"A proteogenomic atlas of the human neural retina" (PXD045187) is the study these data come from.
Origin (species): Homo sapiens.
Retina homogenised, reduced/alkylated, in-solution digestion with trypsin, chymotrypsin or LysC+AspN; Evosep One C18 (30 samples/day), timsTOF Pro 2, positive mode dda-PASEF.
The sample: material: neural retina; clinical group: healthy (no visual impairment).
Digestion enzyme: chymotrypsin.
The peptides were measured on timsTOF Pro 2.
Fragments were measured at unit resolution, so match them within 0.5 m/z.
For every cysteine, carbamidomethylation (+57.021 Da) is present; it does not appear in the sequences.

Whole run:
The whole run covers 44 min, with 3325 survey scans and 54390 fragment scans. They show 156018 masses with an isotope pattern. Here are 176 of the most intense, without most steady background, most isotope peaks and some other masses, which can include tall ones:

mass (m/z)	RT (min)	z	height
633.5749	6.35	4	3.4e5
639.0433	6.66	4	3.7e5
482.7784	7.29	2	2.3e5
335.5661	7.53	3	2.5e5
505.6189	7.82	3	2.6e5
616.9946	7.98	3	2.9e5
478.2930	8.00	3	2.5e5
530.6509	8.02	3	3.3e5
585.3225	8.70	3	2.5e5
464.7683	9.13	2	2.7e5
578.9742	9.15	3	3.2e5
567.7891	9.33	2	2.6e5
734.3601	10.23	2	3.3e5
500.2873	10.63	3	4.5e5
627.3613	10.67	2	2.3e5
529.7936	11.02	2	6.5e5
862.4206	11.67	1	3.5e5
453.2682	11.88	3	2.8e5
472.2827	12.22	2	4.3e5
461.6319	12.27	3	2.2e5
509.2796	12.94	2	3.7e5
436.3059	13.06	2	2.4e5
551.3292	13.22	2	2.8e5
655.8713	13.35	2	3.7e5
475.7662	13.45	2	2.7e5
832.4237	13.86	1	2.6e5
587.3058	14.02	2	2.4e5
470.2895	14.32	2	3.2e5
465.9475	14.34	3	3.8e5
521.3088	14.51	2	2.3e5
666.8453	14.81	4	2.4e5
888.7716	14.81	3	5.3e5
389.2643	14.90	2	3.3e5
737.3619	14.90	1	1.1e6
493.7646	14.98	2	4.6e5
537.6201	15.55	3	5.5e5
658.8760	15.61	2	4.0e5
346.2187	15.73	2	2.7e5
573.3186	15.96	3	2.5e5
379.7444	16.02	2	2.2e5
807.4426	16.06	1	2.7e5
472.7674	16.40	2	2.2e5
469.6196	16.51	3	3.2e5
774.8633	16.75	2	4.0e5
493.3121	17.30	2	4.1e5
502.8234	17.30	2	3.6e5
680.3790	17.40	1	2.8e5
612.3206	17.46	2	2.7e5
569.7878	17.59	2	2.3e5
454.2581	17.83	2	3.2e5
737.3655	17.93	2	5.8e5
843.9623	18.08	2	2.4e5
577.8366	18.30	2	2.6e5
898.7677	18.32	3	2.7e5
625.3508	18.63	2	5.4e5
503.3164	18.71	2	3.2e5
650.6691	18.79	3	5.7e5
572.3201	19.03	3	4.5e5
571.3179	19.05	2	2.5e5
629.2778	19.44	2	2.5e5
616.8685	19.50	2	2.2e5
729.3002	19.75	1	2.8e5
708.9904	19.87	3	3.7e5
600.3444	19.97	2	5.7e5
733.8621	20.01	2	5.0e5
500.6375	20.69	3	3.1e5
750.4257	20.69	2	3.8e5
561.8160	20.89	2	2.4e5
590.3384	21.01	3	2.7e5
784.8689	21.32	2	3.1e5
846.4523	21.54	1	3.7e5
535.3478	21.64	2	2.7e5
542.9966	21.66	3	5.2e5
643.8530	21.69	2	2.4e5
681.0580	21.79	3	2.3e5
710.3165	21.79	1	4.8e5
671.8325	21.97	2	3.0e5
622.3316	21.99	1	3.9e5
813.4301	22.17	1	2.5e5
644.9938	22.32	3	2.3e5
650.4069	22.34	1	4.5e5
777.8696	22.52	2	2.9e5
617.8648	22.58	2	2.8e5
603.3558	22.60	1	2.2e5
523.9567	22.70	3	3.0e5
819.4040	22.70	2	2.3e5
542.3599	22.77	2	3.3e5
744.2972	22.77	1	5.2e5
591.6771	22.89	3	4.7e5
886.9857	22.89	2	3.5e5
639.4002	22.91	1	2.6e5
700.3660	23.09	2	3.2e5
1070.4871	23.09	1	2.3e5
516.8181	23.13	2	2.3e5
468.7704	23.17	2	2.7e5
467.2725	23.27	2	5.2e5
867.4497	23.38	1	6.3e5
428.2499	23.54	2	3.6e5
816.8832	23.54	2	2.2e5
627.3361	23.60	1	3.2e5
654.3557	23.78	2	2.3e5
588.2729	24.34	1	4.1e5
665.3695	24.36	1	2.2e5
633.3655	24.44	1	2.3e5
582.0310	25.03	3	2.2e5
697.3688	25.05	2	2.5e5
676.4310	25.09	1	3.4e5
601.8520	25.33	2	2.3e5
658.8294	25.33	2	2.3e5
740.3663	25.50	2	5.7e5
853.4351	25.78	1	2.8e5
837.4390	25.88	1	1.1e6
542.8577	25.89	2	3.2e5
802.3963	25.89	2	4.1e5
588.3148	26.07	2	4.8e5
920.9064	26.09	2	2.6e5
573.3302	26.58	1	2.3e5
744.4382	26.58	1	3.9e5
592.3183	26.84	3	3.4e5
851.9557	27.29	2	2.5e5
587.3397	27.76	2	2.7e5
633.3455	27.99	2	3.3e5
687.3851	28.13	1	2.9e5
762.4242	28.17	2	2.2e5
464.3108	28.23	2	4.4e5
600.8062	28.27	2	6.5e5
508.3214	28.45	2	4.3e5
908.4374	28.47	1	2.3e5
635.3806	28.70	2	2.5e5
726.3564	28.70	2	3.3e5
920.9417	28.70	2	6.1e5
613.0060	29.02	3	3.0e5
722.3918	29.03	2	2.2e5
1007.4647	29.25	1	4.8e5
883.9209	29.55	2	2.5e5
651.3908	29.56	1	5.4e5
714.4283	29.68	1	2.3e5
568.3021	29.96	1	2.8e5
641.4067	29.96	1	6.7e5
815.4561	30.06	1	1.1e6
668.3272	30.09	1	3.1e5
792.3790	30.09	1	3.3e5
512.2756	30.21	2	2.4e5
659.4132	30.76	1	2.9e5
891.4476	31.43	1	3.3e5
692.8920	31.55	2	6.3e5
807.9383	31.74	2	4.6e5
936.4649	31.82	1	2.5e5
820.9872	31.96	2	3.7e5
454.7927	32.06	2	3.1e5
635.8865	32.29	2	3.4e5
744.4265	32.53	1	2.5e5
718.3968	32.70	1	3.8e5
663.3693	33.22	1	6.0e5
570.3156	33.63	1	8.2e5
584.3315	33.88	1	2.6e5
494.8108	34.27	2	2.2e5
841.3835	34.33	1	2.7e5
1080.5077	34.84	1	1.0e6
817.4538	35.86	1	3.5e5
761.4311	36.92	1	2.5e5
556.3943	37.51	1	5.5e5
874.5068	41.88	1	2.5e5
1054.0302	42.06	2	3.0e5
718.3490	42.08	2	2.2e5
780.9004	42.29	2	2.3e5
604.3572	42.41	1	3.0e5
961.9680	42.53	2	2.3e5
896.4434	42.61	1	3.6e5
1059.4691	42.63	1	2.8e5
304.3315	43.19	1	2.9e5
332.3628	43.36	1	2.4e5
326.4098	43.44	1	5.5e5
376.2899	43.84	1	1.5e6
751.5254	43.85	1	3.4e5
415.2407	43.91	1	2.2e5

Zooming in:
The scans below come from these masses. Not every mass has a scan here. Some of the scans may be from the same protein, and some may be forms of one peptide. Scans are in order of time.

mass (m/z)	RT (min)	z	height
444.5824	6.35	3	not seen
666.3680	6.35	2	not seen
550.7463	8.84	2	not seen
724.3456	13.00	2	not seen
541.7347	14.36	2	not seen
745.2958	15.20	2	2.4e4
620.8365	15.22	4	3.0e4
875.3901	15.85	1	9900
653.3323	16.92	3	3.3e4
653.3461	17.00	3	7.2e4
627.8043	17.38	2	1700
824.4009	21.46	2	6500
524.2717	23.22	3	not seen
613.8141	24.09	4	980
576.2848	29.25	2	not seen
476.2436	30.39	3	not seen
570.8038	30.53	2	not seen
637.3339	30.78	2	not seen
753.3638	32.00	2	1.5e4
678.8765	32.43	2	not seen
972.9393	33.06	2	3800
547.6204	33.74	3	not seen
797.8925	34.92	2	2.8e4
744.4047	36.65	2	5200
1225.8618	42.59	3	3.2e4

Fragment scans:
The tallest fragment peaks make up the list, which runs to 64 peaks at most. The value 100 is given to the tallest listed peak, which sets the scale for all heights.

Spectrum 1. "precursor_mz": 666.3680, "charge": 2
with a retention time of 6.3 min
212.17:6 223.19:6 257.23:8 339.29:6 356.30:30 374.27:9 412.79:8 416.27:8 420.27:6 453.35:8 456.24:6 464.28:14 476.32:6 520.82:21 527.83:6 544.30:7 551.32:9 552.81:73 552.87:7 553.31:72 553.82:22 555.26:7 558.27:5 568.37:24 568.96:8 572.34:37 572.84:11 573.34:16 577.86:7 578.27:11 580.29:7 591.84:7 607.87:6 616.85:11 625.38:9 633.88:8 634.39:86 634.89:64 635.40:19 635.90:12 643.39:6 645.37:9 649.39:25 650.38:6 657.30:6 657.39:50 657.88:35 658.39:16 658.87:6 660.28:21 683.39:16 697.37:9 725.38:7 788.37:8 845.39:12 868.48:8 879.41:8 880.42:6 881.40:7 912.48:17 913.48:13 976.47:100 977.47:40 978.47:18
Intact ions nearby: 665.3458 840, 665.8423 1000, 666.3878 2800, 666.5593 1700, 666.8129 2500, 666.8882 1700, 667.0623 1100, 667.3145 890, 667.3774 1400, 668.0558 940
Assignments: b3-NH3 at 339.29 | b3 at 356.30 | b4 at 453.35 | y4 at 464.28 | b5-NH3 at 551.32 | y10^2 at 552.81 | b5 at 568.37 | b10^2 at 572.34 | y11^2 at 616.85 | y6 at 649.39 | y6+i at 650.38 | prec-H2O^2 at 657.39 | b6 at 683.39 | b8 at 868.48 | y8 at 879.41 | y9 at 976.47 | y9+i at 977.47
Likeliest peptide: VKKPDDGKM[Oxidation]KGL
Assignment confidence: near certain
Source protein: Lactoylglutathione lyase (GLO1, Q04760)

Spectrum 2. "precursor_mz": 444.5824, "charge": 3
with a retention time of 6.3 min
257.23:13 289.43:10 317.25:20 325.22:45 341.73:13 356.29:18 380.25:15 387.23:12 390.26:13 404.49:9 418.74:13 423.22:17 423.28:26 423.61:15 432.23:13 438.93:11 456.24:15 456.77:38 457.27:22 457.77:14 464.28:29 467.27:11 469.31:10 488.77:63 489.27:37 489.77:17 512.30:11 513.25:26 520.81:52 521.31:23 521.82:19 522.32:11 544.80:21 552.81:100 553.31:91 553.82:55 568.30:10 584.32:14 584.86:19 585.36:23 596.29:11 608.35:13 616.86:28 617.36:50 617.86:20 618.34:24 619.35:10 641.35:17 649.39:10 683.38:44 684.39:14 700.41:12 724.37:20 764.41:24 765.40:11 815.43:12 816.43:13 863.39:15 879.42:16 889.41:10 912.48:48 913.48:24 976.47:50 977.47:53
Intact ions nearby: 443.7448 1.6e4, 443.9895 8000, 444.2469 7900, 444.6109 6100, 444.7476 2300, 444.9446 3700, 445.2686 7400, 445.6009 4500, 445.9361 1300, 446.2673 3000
The same neutral mass as scan 1, in a different charge state and at about the same time. Recurring here: that scan's b5, b6, y4, y6, y8, y9, y10^2 and y11^2.
Assignments: y3 at 317.25 | y6^2 at 325.22 | b3 at 356.29 | prec-H2O^3 at 438.93 | y4 at 464.28 | y9^2 at 488.77 | y10^2 at 552.81 | b5 at 568.30 | y11^2 at 616.86 | y6 at 649.39 | b6 at 683.38 | b6+i at 684.39 | y7 at 764.41 | y7+i at 765.40 | y8 at 879.42 | y9 at 976.47
Likeliest peptide: VKKPDDGKM[Oxidation]KGL
Assignment confidence: near certain
Source protein: Lactoylglutathione lyase (GLO1, Q04760)

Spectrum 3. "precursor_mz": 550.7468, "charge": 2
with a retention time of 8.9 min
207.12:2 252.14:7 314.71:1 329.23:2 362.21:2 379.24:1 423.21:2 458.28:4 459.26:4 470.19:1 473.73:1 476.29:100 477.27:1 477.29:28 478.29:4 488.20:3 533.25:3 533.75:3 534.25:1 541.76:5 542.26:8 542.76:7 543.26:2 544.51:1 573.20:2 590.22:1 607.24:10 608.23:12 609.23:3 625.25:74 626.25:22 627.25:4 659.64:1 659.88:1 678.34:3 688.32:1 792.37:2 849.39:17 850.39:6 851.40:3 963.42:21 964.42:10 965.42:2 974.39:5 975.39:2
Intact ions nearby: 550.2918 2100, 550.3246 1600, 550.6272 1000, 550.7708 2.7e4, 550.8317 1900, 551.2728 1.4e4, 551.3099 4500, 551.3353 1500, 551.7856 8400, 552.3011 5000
Assignments: b2 at 252.14 | y3-NH3 at 362.21 | y3 at 379.24 | b4 at 423.21 | y4-H2O at 458.28 | y4-NH3 at 459.26 | y4 at 476.29 | y4+i at 477.27 | prec-H2O^2 at 541.76 | b6-H2O at 607.24 | b6-NH3 at 608.23 | b6-NH3+i at 609.23 | b6 at 625.25 | b6+i at 626.25 | y6 at 678.34 | y7 at 792.37 | y8 at 849.39 | y9 at 963.42 | y9+i at 964.42
Likeliest peptide: HNGNSDPRGF
Assignment confidence: near certain
Source protein: Lactoylglutathione lyase (GLO1, Q04760)

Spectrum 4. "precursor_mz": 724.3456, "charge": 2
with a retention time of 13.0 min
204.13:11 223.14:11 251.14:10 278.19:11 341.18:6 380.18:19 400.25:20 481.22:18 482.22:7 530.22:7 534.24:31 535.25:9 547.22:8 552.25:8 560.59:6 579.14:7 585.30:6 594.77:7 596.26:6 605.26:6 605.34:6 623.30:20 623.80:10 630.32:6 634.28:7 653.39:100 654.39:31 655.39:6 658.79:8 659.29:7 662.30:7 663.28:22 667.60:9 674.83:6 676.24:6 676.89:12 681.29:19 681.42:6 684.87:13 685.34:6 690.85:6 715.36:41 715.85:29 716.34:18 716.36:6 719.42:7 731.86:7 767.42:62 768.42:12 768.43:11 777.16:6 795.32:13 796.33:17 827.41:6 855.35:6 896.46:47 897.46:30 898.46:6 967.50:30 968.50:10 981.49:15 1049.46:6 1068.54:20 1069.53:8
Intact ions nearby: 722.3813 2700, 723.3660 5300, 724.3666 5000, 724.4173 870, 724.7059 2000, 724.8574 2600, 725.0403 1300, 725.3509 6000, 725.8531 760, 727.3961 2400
Assignments: y2 at 204.13 | a2 at 223.14 | b2 at 251.14 | b3 at 380.18 | y4 at 400.25 | b4 at 481.22 | b4+i at 482.22 | b5-H2O at 534.24 | b5-H2O+i at 535.25 | b5 at 552.25 | y6 at 653.39 | y6+i at 654.39 | b6-H2O at 663.28 | b6 at 681.29 | prec-H2O^2 at 715.36 | y7 at 767.42 | y7+i at 768.42 | b7 at 795.32 | y8 at 896.46 | y8+i at 897.46 | y9 at 967.50 | y9+i at 968.50 | y10 at 1068.54 | y10+i at 1069.53
Likeliest peptide: SYETAENPRPVGQ
Assignment confidence: near certain
Source protein: Reticulon-1 (RTN1, Q16799)

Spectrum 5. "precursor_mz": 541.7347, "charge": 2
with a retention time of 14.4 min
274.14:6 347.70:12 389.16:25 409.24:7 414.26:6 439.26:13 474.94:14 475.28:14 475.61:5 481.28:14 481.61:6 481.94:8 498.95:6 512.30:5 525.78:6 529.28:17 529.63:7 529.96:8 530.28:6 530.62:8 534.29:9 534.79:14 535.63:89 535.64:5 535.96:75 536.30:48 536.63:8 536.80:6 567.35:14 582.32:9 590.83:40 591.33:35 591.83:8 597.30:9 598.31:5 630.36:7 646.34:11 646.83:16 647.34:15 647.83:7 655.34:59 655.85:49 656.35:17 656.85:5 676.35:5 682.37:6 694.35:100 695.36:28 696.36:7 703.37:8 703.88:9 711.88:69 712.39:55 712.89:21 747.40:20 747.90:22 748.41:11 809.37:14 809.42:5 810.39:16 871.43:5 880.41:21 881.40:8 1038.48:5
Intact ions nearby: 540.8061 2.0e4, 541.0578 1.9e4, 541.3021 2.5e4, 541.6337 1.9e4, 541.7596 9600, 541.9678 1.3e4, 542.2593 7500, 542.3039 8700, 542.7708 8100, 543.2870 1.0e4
Assignments: b3 at 274.14 | y6^2 at 347.70 | b4 at 389.16 | y3 at 409.24 | y5 at 597.30 | y6-H2O at 676.35 | y6 at 694.35 | y6+i at 695.36 | y7 at 809.37 | y8 at 880.41 | y8+i at 881.40
Likeliest peptide: SDADPSTKDF
Assignment confidence: very likely
Source protein: Lactoylglutathione lyase (GLO1, Q04760)

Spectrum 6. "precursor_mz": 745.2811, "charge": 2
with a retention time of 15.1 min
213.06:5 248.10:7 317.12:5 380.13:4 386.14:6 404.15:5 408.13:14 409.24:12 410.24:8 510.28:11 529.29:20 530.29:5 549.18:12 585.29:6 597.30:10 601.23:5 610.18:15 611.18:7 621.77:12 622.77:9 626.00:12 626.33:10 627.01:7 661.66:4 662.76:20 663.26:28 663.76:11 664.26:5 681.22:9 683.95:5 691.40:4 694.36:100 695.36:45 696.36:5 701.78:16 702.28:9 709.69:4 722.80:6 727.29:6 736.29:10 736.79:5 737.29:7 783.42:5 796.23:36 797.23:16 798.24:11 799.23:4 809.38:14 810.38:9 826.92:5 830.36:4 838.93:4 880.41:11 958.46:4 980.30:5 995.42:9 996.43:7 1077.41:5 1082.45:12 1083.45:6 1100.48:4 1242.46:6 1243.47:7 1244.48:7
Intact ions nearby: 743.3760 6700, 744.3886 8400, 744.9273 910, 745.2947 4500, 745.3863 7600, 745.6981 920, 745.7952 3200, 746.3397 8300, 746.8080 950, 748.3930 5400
Compared with scan 5, the neutral mass is about 407.09 Da heavier. Shared peaks include scan 5's y3, y5, y6, y7 and y8. Moved by the same mass: that scan's b3 to 681.22 (b6 here), b4 to 796.23 (b7 here).
Assignments: b2 at 248.10 | a3 at 380.13 | b3 at 408.13 | y3 at 409.24 | y4 at 510.28 | y5 at 597.30 | b5 at 610.18 | b5+i at 611.18 | y11^2 at 621.77 | b12^2 at 662.76 | b6 at 681.22 | y6 at 694.36 | y6+i at 695.36 | y12^2 at 701.78 | prec-H2O^2 at 736.29 | b7 at 796.23 | b7+i at 797.23 | y7 at 809.38 | y7+i at 810.38 | y8 at 880.41 | b9 at 980.30 | y9 at 995.42 | y9+i at 996.43 | y10 at 1082.45 | y10+i at 1083.45 | y11 at 1242.46
Likeliest peptide: SCCSDADPSTKDF
Assignment confidence: near certain
Source protein: Lactoylglutathione lyase (GLO1, Q04760)

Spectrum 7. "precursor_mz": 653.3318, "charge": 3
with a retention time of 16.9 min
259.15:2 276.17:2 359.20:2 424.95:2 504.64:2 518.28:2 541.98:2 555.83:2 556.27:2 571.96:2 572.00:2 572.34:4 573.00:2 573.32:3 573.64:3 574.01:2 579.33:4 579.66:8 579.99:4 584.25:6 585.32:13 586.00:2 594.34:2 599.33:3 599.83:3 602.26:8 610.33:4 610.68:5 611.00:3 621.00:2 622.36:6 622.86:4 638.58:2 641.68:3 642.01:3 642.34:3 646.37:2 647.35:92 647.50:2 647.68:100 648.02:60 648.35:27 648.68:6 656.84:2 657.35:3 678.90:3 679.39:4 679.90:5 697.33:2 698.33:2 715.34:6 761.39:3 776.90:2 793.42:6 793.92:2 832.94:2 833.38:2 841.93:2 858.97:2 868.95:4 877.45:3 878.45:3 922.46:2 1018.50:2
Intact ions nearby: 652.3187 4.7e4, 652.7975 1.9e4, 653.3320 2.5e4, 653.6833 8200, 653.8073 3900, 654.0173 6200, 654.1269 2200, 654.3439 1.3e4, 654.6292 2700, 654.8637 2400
Assignments: y2 at 276.17 | b5-H2O at 584.25 | b5-NH3 or b15^3 at 585.32 | b10^2 at 599.33 | b5 at 602.26 | y10^2 at 622.36 | prec-H2O^3 at 647.68 | y11^2 at 678.90 | b6-H2O at 697.33 | b6 at 715.34 | y6 at 761.39 | y13^2 at 793.42 | b14^2 at 841.93 | b15^2 at 877.45
Likeliest peptide: EDKNDIPKEKDEKIAW
Assignment confidence: near certain
Source protein: Lactoylglutathione lyase (GLO1, Q04760)

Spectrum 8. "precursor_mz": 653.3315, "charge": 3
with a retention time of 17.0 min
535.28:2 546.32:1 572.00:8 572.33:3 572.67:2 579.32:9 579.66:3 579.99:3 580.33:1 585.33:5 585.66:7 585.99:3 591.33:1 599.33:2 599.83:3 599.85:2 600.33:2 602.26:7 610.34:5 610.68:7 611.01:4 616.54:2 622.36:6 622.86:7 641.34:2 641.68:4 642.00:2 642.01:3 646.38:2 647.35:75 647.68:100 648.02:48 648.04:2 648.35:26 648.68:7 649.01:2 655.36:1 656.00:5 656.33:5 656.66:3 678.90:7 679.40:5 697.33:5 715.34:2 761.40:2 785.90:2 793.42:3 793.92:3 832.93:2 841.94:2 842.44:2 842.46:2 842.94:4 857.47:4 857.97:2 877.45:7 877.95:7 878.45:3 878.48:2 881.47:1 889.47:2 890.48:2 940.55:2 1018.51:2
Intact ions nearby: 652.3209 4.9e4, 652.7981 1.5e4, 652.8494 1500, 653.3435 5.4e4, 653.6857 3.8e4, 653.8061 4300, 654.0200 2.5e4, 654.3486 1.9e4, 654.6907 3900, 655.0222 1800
The same precursor as scan 7 and at about the same time. The peaks in common include that scan's b5, b6 and y6.
Assignments: b15-H2O^3 at 579.32 | b5 at 602.26 | y5 at 646.38 | prec-H2O^3 at 647.68 | b6 at 715.34 | y6 at 761.40
Likeliest peptide: EDKNDIPKEKDEKIAW
Assignment confidence: near certain
Source protein: Lactoylglutathione lyase (GLO1, Q04760)

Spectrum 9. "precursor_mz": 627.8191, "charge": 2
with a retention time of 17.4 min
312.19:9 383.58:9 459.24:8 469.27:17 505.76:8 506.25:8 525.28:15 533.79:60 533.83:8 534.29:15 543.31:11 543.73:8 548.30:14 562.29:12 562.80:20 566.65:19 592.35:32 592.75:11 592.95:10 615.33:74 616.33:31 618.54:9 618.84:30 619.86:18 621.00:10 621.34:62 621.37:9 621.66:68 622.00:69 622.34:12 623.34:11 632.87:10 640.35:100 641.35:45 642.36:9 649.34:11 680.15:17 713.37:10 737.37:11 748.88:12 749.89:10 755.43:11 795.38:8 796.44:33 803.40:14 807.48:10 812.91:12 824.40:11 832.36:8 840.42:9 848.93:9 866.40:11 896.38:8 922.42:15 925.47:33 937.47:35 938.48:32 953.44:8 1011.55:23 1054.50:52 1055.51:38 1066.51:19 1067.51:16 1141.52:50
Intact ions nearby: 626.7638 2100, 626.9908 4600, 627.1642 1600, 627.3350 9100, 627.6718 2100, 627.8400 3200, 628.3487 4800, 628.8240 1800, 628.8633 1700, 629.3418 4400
Assignments: b3-H2O at 312.19 | b4 at 459.24 | b9^2 at 533.79 | y5 at 543.31 | b10^2 or y10-H2O^2 at 562.29 | b5 at 615.33 | b5+i at 616.33 | prec-H2O^2 at 618.84 | y6 at 640.35 | y6+i at 641.35 | y7 at 796.44 | y8 at 925.47 | b8 at 937.47 | y9 at 1054.50 | y9+i at 1055.51 | b9 at 1066.51 | y10 at 1141.52
Likeliest peptide: LSEERPPQEGL
Assignment confidence: near certain
Source protein: Transcription elongation factor A protein-like 1 (TCEAL1, Q15170)

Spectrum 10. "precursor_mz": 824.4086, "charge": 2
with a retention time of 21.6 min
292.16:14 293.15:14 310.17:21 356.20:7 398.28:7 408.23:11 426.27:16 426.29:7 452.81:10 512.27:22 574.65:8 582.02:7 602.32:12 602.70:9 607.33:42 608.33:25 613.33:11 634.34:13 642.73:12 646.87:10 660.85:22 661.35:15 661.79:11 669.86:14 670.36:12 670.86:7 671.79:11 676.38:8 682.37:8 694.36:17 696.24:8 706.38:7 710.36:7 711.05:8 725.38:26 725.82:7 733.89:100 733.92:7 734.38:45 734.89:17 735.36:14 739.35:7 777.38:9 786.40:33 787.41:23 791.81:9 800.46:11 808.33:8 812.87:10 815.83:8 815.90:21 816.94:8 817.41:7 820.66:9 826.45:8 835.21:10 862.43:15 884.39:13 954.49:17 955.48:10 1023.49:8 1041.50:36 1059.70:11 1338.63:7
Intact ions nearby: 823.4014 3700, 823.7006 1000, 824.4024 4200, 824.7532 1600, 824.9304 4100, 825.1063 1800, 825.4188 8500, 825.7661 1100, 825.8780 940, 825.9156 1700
Assignments: y2-H2O at 292.16 | y2 at 310.17 | b5 at 408.23 | b7 at 602.32 | y5 at 607.33 | b14^2 at 613.33 | b15^2 at 669.86 | y6-H2O at 676.38 | y6 at 694.36 | b16^2 at 733.89 | b9 at 786.40 | y8 at 862.43 | b11 at 954.49 | b11+i at 955.48 | b12-H2O at 1023.49 | b12 at 1041.50 | b15 at 1338.63
Likeliest peptide: GHVGGPPPSPASPSIQY
Assignment confidence: near certain
Source protein: Reticulon-1 (RTN1, Q16799)

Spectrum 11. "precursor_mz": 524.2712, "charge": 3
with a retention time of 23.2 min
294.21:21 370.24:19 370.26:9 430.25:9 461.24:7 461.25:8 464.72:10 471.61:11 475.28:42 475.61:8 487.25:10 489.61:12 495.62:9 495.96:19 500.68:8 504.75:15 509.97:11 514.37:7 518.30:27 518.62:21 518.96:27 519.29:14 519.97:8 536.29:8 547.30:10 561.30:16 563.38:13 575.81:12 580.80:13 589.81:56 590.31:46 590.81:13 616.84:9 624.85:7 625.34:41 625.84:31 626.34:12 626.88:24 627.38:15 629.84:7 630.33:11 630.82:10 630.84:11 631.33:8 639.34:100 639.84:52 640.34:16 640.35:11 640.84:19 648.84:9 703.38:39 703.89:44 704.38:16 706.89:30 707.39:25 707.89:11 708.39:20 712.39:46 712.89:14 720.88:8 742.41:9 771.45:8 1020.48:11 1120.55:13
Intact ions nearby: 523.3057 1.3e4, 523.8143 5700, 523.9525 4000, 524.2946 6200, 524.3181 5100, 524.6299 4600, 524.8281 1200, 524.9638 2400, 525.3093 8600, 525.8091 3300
Assignments: y2 at 294.21 | b4-NH3 at 430.25 | b8^2 at 504.75 | prec-H2O^3 at 518.30 | b9^2 at 561.30 | y5 at 563.38 | b10-H2O^2 at 580.80 | b10^2 at 589.81 | b11-H2O^2 at 630.33 | b11^2 at 639.34 | b12^2 at 703.38 | y11^2 at 706.89 | y12^2 at 742.41
Likeliest peptide: SACKRFEELGVKF
Assignment confidence: near certain
Source protein: Lactoylglutathione lyase (GLO1, Q04760)

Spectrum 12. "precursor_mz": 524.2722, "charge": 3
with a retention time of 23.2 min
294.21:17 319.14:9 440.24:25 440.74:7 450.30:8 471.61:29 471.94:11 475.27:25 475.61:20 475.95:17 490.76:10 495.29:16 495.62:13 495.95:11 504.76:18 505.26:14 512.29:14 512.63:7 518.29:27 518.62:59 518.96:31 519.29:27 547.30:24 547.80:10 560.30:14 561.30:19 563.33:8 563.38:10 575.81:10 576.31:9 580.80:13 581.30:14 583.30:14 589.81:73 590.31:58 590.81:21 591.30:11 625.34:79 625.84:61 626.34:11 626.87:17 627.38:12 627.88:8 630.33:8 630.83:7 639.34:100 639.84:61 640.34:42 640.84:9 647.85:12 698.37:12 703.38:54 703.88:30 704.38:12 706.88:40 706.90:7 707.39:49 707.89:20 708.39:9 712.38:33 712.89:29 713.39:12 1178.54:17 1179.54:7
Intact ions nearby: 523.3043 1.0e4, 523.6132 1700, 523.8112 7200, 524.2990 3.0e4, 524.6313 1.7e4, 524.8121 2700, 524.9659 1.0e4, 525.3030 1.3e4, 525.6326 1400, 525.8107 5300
The same precursor as scan 11 and at about the same time. Shared peaks include scan 11's b8^2, b9^2, b10^2, b11^2, b12^2, y2, y5 and y11^2.
Assignments: y2 at 294.21 | b3 at 319.14 | b7^2 at 440.24 | y4 at 450.30 | b8^2 at 504.76 | prec-H2O^3 at 518.62 | b9^2 at 561.30 | y5 at 563.38 | b10-H2O^2 at 580.80 | b10^2 at 589.81 | b11-H2O^2 at 630.33 | b11^2 at 639.34 | b12^2 at 703.38 | y11^2 at 706.88 | b10 at 1178.54 | b10+i at 1179.54
Likeliest peptide: SACKRFEELGVKF
Assignment confidence: near certain
Source protein: Lactoylglutathione lyase (GLO1, Q04760)

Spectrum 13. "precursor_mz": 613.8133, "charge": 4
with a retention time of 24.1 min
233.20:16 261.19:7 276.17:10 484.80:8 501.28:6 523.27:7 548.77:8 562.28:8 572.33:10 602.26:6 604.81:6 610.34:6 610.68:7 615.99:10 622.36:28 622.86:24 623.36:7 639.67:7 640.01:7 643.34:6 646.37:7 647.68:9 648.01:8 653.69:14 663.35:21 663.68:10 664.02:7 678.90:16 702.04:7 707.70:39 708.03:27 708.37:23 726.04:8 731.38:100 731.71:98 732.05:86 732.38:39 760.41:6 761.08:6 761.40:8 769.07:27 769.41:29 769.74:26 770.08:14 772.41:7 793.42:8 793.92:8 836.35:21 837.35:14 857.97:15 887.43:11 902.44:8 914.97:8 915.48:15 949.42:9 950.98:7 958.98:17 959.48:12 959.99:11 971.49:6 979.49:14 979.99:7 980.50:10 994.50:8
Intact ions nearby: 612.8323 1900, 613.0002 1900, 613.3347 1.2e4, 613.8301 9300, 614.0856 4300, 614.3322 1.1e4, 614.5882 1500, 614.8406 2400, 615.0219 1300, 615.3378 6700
Compared with scan 7, this peptide measures about 494.25 Da heavier. Shared peaks include that scan's y2, y6, y10^2, y11^2 and y13^2.
Assignments: a2 at 233.20 | b2 at 261.19 | y2 at 276.17 | b9^2 at 548.77 | y10^2 at 622.36 | y5 at 646.37 | b11^2 or y16^3 at 653.69 | y11^2 at 678.90 | y17^3 at 707.70 | y18^3 at 731.38 | y6 at 761.40 | y19^3 at 769.41 | y13^2 at 793.42 | y15^2 at 914.97 | b16-H2O^2 at 959.48 | y16^2 at 979.49
Likeliest peptide: FLAYEDKNDIPKEKDEKIAW
Assignment confidence: near certain
Source protein: Lactoylglutathione lyase (GLO1, Q04760)

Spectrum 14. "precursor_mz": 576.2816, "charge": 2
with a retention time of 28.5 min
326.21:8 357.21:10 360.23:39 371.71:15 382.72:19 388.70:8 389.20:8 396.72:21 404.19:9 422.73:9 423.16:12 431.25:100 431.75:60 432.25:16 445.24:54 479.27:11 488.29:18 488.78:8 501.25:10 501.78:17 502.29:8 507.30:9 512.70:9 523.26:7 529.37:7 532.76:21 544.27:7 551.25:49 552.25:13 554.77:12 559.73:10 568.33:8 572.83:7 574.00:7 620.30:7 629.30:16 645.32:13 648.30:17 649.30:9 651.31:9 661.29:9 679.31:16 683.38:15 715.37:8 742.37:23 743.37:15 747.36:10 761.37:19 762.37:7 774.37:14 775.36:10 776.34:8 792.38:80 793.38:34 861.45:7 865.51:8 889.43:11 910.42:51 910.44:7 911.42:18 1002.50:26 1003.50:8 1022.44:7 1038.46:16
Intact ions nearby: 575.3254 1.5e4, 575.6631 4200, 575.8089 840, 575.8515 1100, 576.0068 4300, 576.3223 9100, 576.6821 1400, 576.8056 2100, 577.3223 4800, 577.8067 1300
Assignments: y3 at 360.23 | b7^2 at 445.24 | y4 at 507.30 | b5 at 645.32 | b6-H2O at 774.37 | b6 at 792.38 | b6+i at 793.38 | a7 at 861.45 | b7 at 889.43 | y7 at 910.42 | b8 at 1002.50 | b8+i at 1003.50 | y8 at 1038.46
Likeliest peptide: IQKCDFPIM
Assignment confidence: near certain
Source protein: Lactoylglutathione lyase (GLO1, Q04760)

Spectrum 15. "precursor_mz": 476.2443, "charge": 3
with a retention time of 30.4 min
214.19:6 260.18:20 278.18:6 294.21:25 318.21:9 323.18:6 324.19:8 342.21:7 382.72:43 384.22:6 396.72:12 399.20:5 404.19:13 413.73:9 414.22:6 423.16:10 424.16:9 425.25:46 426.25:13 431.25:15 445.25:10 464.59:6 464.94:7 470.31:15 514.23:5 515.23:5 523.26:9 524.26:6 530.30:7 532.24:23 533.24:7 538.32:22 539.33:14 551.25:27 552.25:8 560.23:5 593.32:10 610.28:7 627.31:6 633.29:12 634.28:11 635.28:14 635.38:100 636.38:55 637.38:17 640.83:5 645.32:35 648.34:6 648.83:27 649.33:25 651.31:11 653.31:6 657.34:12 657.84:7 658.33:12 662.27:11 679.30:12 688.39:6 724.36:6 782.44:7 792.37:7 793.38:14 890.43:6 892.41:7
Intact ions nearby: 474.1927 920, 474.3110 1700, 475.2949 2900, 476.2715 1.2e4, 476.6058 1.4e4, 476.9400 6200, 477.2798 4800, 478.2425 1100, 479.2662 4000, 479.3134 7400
Relative to scan 14, the neutral mass is about 275.16 Da heavier. Shared peaks include that scan's b5, b6 and b7^2. Shifted by that mass: that scan's y3 to 635.38 (y5 here), y4 to 782.44 (y6 here).
Assignments: a2 at 214.19 | y2 at 294.21 | y5^2 at 318.21 | b5^2 at 323.18 | a3 at 342.21 | b6^2 at 396.72 | y3 at 425.25 | y3+i at 426.25 | b7^2 at 445.25 | prec-H2O^3 at 470.31 | b4 at 530.30 | y4 at 538.32 | y9^2 at 593.32 | b5-H2O at 627.31 | y5 at 635.38 | y5+i at 636.38 | b5 at 645.32 | y10-H2O^2 at 648.34 | y10^2 at 657.34 | y6 at 782.44 | b6 at 792.37
Likeliest peptide: IQKCDFPIMKF
Assignment confidence: near certain
Source protein: Lactoylglutathione lyase (GLO1, Q04760)

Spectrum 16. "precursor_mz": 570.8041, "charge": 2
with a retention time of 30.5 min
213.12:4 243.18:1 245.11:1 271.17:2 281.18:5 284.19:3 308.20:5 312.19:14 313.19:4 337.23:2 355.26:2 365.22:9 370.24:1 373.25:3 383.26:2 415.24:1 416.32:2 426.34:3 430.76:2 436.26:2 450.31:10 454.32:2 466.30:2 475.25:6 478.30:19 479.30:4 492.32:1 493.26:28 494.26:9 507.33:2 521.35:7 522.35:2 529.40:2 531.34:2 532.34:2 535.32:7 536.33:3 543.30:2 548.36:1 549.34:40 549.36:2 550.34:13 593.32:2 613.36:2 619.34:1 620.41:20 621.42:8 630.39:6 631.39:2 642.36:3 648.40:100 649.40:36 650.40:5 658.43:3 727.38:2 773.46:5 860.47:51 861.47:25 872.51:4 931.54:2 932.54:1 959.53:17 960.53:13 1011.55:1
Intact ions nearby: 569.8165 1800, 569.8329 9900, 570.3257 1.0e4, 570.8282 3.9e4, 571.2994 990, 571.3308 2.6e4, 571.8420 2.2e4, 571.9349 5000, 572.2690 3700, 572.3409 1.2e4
Assignments: y2 at 281.18 | b3 at 308.20 | b4 at 365.22 | a5 at 450.31 | y4-H2O at 475.25 | b5 at 478.30 | b5+i at 479.30 | y4 at 493.26 | y4+i at 494.26 | a6 at 521.35 | b6-NH3 at 532.34 | b6 at 549.34 | a7 at 620.41 | b7-H2O at 630.39 | b7 at 648.40 | b7+i at 649.40 | b9 at 860.47 | b9+i at 861.47 | a10 at 931.54 | b10 at 959.53 | b10+i at 960.53
Likeliest peptide: GHIGIAVPDVY
Assignment confidence: near certain
Source protein: Lactoylglutathione lyase (GLO1, Q04760)

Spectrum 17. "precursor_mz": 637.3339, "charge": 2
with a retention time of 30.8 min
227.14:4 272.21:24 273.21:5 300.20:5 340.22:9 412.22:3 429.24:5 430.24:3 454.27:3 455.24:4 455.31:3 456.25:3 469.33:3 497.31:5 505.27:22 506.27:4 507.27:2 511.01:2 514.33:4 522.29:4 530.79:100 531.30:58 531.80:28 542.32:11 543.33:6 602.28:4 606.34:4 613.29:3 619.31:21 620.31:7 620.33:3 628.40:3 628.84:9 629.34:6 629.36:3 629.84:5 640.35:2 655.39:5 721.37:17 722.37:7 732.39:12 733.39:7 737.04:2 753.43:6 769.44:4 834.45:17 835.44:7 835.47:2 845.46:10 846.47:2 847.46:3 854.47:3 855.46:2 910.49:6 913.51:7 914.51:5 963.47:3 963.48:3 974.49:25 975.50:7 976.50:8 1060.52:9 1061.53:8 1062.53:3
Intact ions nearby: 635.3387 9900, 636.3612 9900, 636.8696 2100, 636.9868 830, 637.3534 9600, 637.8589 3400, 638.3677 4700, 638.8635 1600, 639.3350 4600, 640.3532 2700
Assignments: a2 at 272.21 | b2 at 300.20 | b3 at 429.24 | y4 at 505.27 | y4+i at 506.27 | a4 at 514.33 | b4 at 542.32 | y5-NH3 at 602.28 | y5 at 619.31 | y5+i at 620.31 | b5 at 655.39 | y6 at 732.39 | y6+i at 733.39 | b6 at 769.44 | y7 at 845.46 | y7+i at 846.47 | b8-NH3 at 963.47 | y8 at 974.49 | y8+i at 975.50
Likeliest peptide: WIEILNPNKM[Oxidation]
Assignment confidence: near certain
Source protein: Lactoylglutathione lyase (GLO1, Q04760)

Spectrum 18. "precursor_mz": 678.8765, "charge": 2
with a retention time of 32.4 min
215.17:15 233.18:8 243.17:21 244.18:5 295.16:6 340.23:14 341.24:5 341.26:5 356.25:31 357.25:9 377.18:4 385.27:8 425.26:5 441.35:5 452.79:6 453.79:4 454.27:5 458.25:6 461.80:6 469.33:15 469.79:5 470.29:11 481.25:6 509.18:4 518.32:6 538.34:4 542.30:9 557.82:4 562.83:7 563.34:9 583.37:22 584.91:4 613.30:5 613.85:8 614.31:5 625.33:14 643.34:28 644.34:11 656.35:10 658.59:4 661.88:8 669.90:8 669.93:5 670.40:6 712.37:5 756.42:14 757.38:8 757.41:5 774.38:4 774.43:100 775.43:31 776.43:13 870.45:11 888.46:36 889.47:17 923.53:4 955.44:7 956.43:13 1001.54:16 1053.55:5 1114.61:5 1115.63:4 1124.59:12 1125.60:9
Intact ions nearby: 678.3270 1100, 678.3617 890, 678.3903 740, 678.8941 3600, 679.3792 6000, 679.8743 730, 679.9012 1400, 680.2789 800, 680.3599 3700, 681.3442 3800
Assignments: a2 or y2-H2O at 215.17 | y2 at 233.18 | b2 at 243.17 | b3 at 356.25 | b3+i at 357.25 | a4 at 441.35 | b4 at 469.33 | y10^2 at 557.82 | y5 at 563.34 | b5 at 583.37 | prec-H2O^2 at 669.90 | y7-H2O at 756.42 | y7 at 774.43 | y7+i at 775.43 | y8-H2O at 870.45 | y8 at 888.46 | y8+i at 889.47 | y9 at 1001.54 | b9 at 1053.55 | y10 at 1114.61 | b10 at 1124.59 | b10+i at 1125.60
Likeliest peptide: IEILNPNKMATL
Assignment confidence: near certain
Source protein: Lactoylglutathione lyase (GLO1, Q04760)

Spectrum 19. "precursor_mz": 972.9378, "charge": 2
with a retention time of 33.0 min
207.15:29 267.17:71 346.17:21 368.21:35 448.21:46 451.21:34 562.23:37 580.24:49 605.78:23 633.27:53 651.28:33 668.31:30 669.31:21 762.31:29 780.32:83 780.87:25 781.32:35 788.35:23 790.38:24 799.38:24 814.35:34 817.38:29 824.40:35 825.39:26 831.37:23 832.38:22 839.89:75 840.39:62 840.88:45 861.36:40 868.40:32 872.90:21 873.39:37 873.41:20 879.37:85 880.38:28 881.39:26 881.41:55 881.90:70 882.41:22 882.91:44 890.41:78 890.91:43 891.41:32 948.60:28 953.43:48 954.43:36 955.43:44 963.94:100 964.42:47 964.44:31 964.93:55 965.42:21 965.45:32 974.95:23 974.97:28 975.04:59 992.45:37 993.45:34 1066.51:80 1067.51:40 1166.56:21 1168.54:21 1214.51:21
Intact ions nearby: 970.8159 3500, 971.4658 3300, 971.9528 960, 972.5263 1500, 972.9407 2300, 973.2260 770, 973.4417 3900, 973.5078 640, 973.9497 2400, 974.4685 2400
Assignments: a2 at 207.15 | y2 at 267.17 | y3 at 368.21 | b4 at 451.21 | b5-H2O at 562.23 | b5 at 580.24 | b6-H2O at 633.27 | b6 at 651.28 | y6 at 668.31 | b7-H2O at 762.31 | b7 at 780.32 | y7 at 824.40 | b8-H2O at 861.36 | b8 at 879.37 | b8+i at 880.38 | y8 at 953.43 | y8+i at 954.43 | prec-H2O^2 at 963.94 | b9 at 992.45 | y9 at 1066.51 | y9+i at 1067.51
Likeliest peptide: SFDTEAEVLERANDTTF
Assignment confidence: near certain
Source protein: 4-trimethylaminobutyraldehyde dehydrogenase (ALDH9A1, P49189)

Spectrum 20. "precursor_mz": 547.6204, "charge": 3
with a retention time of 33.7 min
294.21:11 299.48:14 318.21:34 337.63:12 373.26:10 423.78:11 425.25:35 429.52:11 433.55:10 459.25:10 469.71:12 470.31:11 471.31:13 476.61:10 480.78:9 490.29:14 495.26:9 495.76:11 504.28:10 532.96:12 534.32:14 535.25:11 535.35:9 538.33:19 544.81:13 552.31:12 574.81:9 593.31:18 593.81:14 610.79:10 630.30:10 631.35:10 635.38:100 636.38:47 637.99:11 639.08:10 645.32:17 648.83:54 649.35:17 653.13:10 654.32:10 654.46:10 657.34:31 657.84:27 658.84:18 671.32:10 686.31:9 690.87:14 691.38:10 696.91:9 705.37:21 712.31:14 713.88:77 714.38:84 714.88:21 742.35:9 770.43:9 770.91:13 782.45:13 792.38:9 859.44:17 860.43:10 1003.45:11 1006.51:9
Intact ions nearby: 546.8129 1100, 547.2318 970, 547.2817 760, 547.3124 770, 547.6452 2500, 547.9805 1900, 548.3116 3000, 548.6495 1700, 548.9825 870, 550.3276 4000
Compared with scan 15, the neutral mass is about 214.13 Da heavier. The peaks in common include that scan's y2, y3, y4, y5, y5^2, y6, y9^2 and y10^2. Moved by the same mass, divided by the ion's charge: that scan's b5 to 859.44 (b7 here), b6 to 1006.51 (b8 here), b7^2 to 552.31 (b9^2 here).
Assignments: y2 at 294.21 | y5^2 at 318.21 | y3 at 425.25 | y4 at 538.33 | b9^2 at 552.31 | y9^2 at 593.31 | y5 at 635.38 | y5+i at 636.38 | y10^2 at 657.34 | y11^2 at 713.88 | y12^2 at 770.43 | y6 at 782.45 | b7 at 859.44 | b7+i at 860.43 | b8 at 1006.51
Likeliest peptide: TLIQKCDFPIMKF
Assignment confidence: near certain
Source protein: Lactoylglutathione lyase (GLO1, Q04760)

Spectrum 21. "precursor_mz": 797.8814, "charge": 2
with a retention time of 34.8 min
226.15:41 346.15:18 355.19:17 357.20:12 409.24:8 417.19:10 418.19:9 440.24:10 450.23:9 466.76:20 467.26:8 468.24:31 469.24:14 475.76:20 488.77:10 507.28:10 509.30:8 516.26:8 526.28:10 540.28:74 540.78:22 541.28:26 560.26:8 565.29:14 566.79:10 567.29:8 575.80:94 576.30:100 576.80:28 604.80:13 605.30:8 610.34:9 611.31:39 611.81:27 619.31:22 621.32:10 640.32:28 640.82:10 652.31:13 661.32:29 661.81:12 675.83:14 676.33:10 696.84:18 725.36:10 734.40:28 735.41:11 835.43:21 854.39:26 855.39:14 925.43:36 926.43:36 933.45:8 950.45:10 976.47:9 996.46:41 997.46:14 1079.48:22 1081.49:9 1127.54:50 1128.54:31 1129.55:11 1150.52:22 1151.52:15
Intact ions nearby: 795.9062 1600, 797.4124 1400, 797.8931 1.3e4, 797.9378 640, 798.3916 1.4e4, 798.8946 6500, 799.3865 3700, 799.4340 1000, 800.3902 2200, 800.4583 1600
Assignments: a4 at 440.24 | b4-H2O at 450.23 | b4 at 468.24 | b5 at 565.29 | y6 at 619.31 | y10 at 933.45 | b10 at 976.47 | y12 at 1127.54 | y12+i at 1128.54
Likeliest peptide: [Acetyl]-AEPQPPSGGLTDEAAL
Assignment confidence: very likely
Source protein: Lactoylglutathione lyase (GLO1, Q04760)

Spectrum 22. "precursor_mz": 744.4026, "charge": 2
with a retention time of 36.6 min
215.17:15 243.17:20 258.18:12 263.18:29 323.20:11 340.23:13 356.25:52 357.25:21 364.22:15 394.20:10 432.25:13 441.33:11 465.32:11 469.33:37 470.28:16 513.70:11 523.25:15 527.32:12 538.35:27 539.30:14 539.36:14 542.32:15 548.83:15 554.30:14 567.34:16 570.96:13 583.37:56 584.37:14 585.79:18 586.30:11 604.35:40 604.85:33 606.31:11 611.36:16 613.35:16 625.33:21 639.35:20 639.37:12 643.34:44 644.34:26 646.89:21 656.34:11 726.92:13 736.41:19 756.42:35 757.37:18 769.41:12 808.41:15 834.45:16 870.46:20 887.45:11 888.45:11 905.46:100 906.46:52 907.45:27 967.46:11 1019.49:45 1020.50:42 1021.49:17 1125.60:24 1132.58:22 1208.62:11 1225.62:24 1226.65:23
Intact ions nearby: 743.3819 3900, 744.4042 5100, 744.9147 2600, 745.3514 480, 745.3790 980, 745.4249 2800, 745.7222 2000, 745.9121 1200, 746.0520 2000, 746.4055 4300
Against scan 18, this peptide measures about 131.05 Da heavier. Shared peaks include scan 18's b2, b3, b4 and b5. Moved by the same mass: scan 18's y2 to 364.22 (y3 here), y7 to 905.46 (y8 here), y8 to 1019.49 (y9 here), y9 to 1132.58 (y10 here).
Assignments: a2 at 215.17 | b2 at 243.17 | y2 at 263.18 | b3 at 356.25 | y3 at 364.22 | a4 at 441.33 | b4 at 469.33 | b5 at 583.37 | b5+i at 584.37 | y7 at 808.41 | y8-H2O at 887.45 | y8-NH3 at 888.45 | y8 at 905.46 | y8+i at 906.46 | y9 at 1019.49 | y10 at 1132.58 | b11-NH3 at 1208.62 | b11 at 1225.62 | b11+i at 1226.65
Likeliest peptide: IEILNPNKMATLM
Assignment confidence: near certain
Source protein: Lactoylglutathione lyase (GLO1, Q04760)

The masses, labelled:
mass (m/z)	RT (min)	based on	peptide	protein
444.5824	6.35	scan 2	VKKPDDGKM[Oxidation]KGL	GLO1
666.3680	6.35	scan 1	VKKPDDGKM[Oxidation]KGL	GLO1
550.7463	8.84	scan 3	HNGNSDPRGF	GLO1
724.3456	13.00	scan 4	SYETAENPRPVGQ	RTN1
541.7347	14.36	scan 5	SDADPSTKDF	GLO1
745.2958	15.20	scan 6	SCCSDADPSTKDF	GLO1
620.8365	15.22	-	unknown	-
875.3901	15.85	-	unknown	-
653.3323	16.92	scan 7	EDKNDIPKEKDEKIAW	GLO1
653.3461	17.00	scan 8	EDKNDIPKEKDEKIAW	GLO1
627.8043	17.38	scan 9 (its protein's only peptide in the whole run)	LSEERPPQEGL	TCEAL1 (rests on one peptide)
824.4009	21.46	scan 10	GHVGGPPPSPASPSIQY	RTN1
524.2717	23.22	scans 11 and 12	SACKRFEELGVKF	GLO1
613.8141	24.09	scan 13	FLAYEDKNDIPKEKDEKIAW	GLO1
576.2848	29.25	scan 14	IQKCDFPIM	GLO1
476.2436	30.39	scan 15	IQKCDFPIMKF	GLO1
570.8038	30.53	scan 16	GHIGIAVPDVY	GLO1
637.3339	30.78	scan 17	WIEILNPNKM[Oxidation]	GLO1
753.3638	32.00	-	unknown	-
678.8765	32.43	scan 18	IEILNPNKMATL	GLO1
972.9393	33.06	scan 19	SFDTEAEVLERANDTTF	ALDH9A1
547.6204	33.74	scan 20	TLIQKCDFPIMKF	GLO1
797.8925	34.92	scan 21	[Acetyl]-AEPQPPSGGLTDEAAL	GLO1
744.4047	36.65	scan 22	IEILNPNKMATLM	GLO1
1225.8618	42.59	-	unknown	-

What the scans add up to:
- Scans 1, 2, 3, 5, 6, 7, 8, 11, 12, 13, 14, 15, 16, 17, 18, 20, 21 and 22: 15 peptides of Lactoylglutathione lyase (GLO1, Q04760). These scans cover residues 2-30, 56-68, 72-91, 116-161 and 171-184 of its 184 residues.
- Scans 4 and 10: 2 peptides of Reticulon-1 (RTN1, Q16799). These scans cover residues 367-379 and 435-451 of its 776 residues.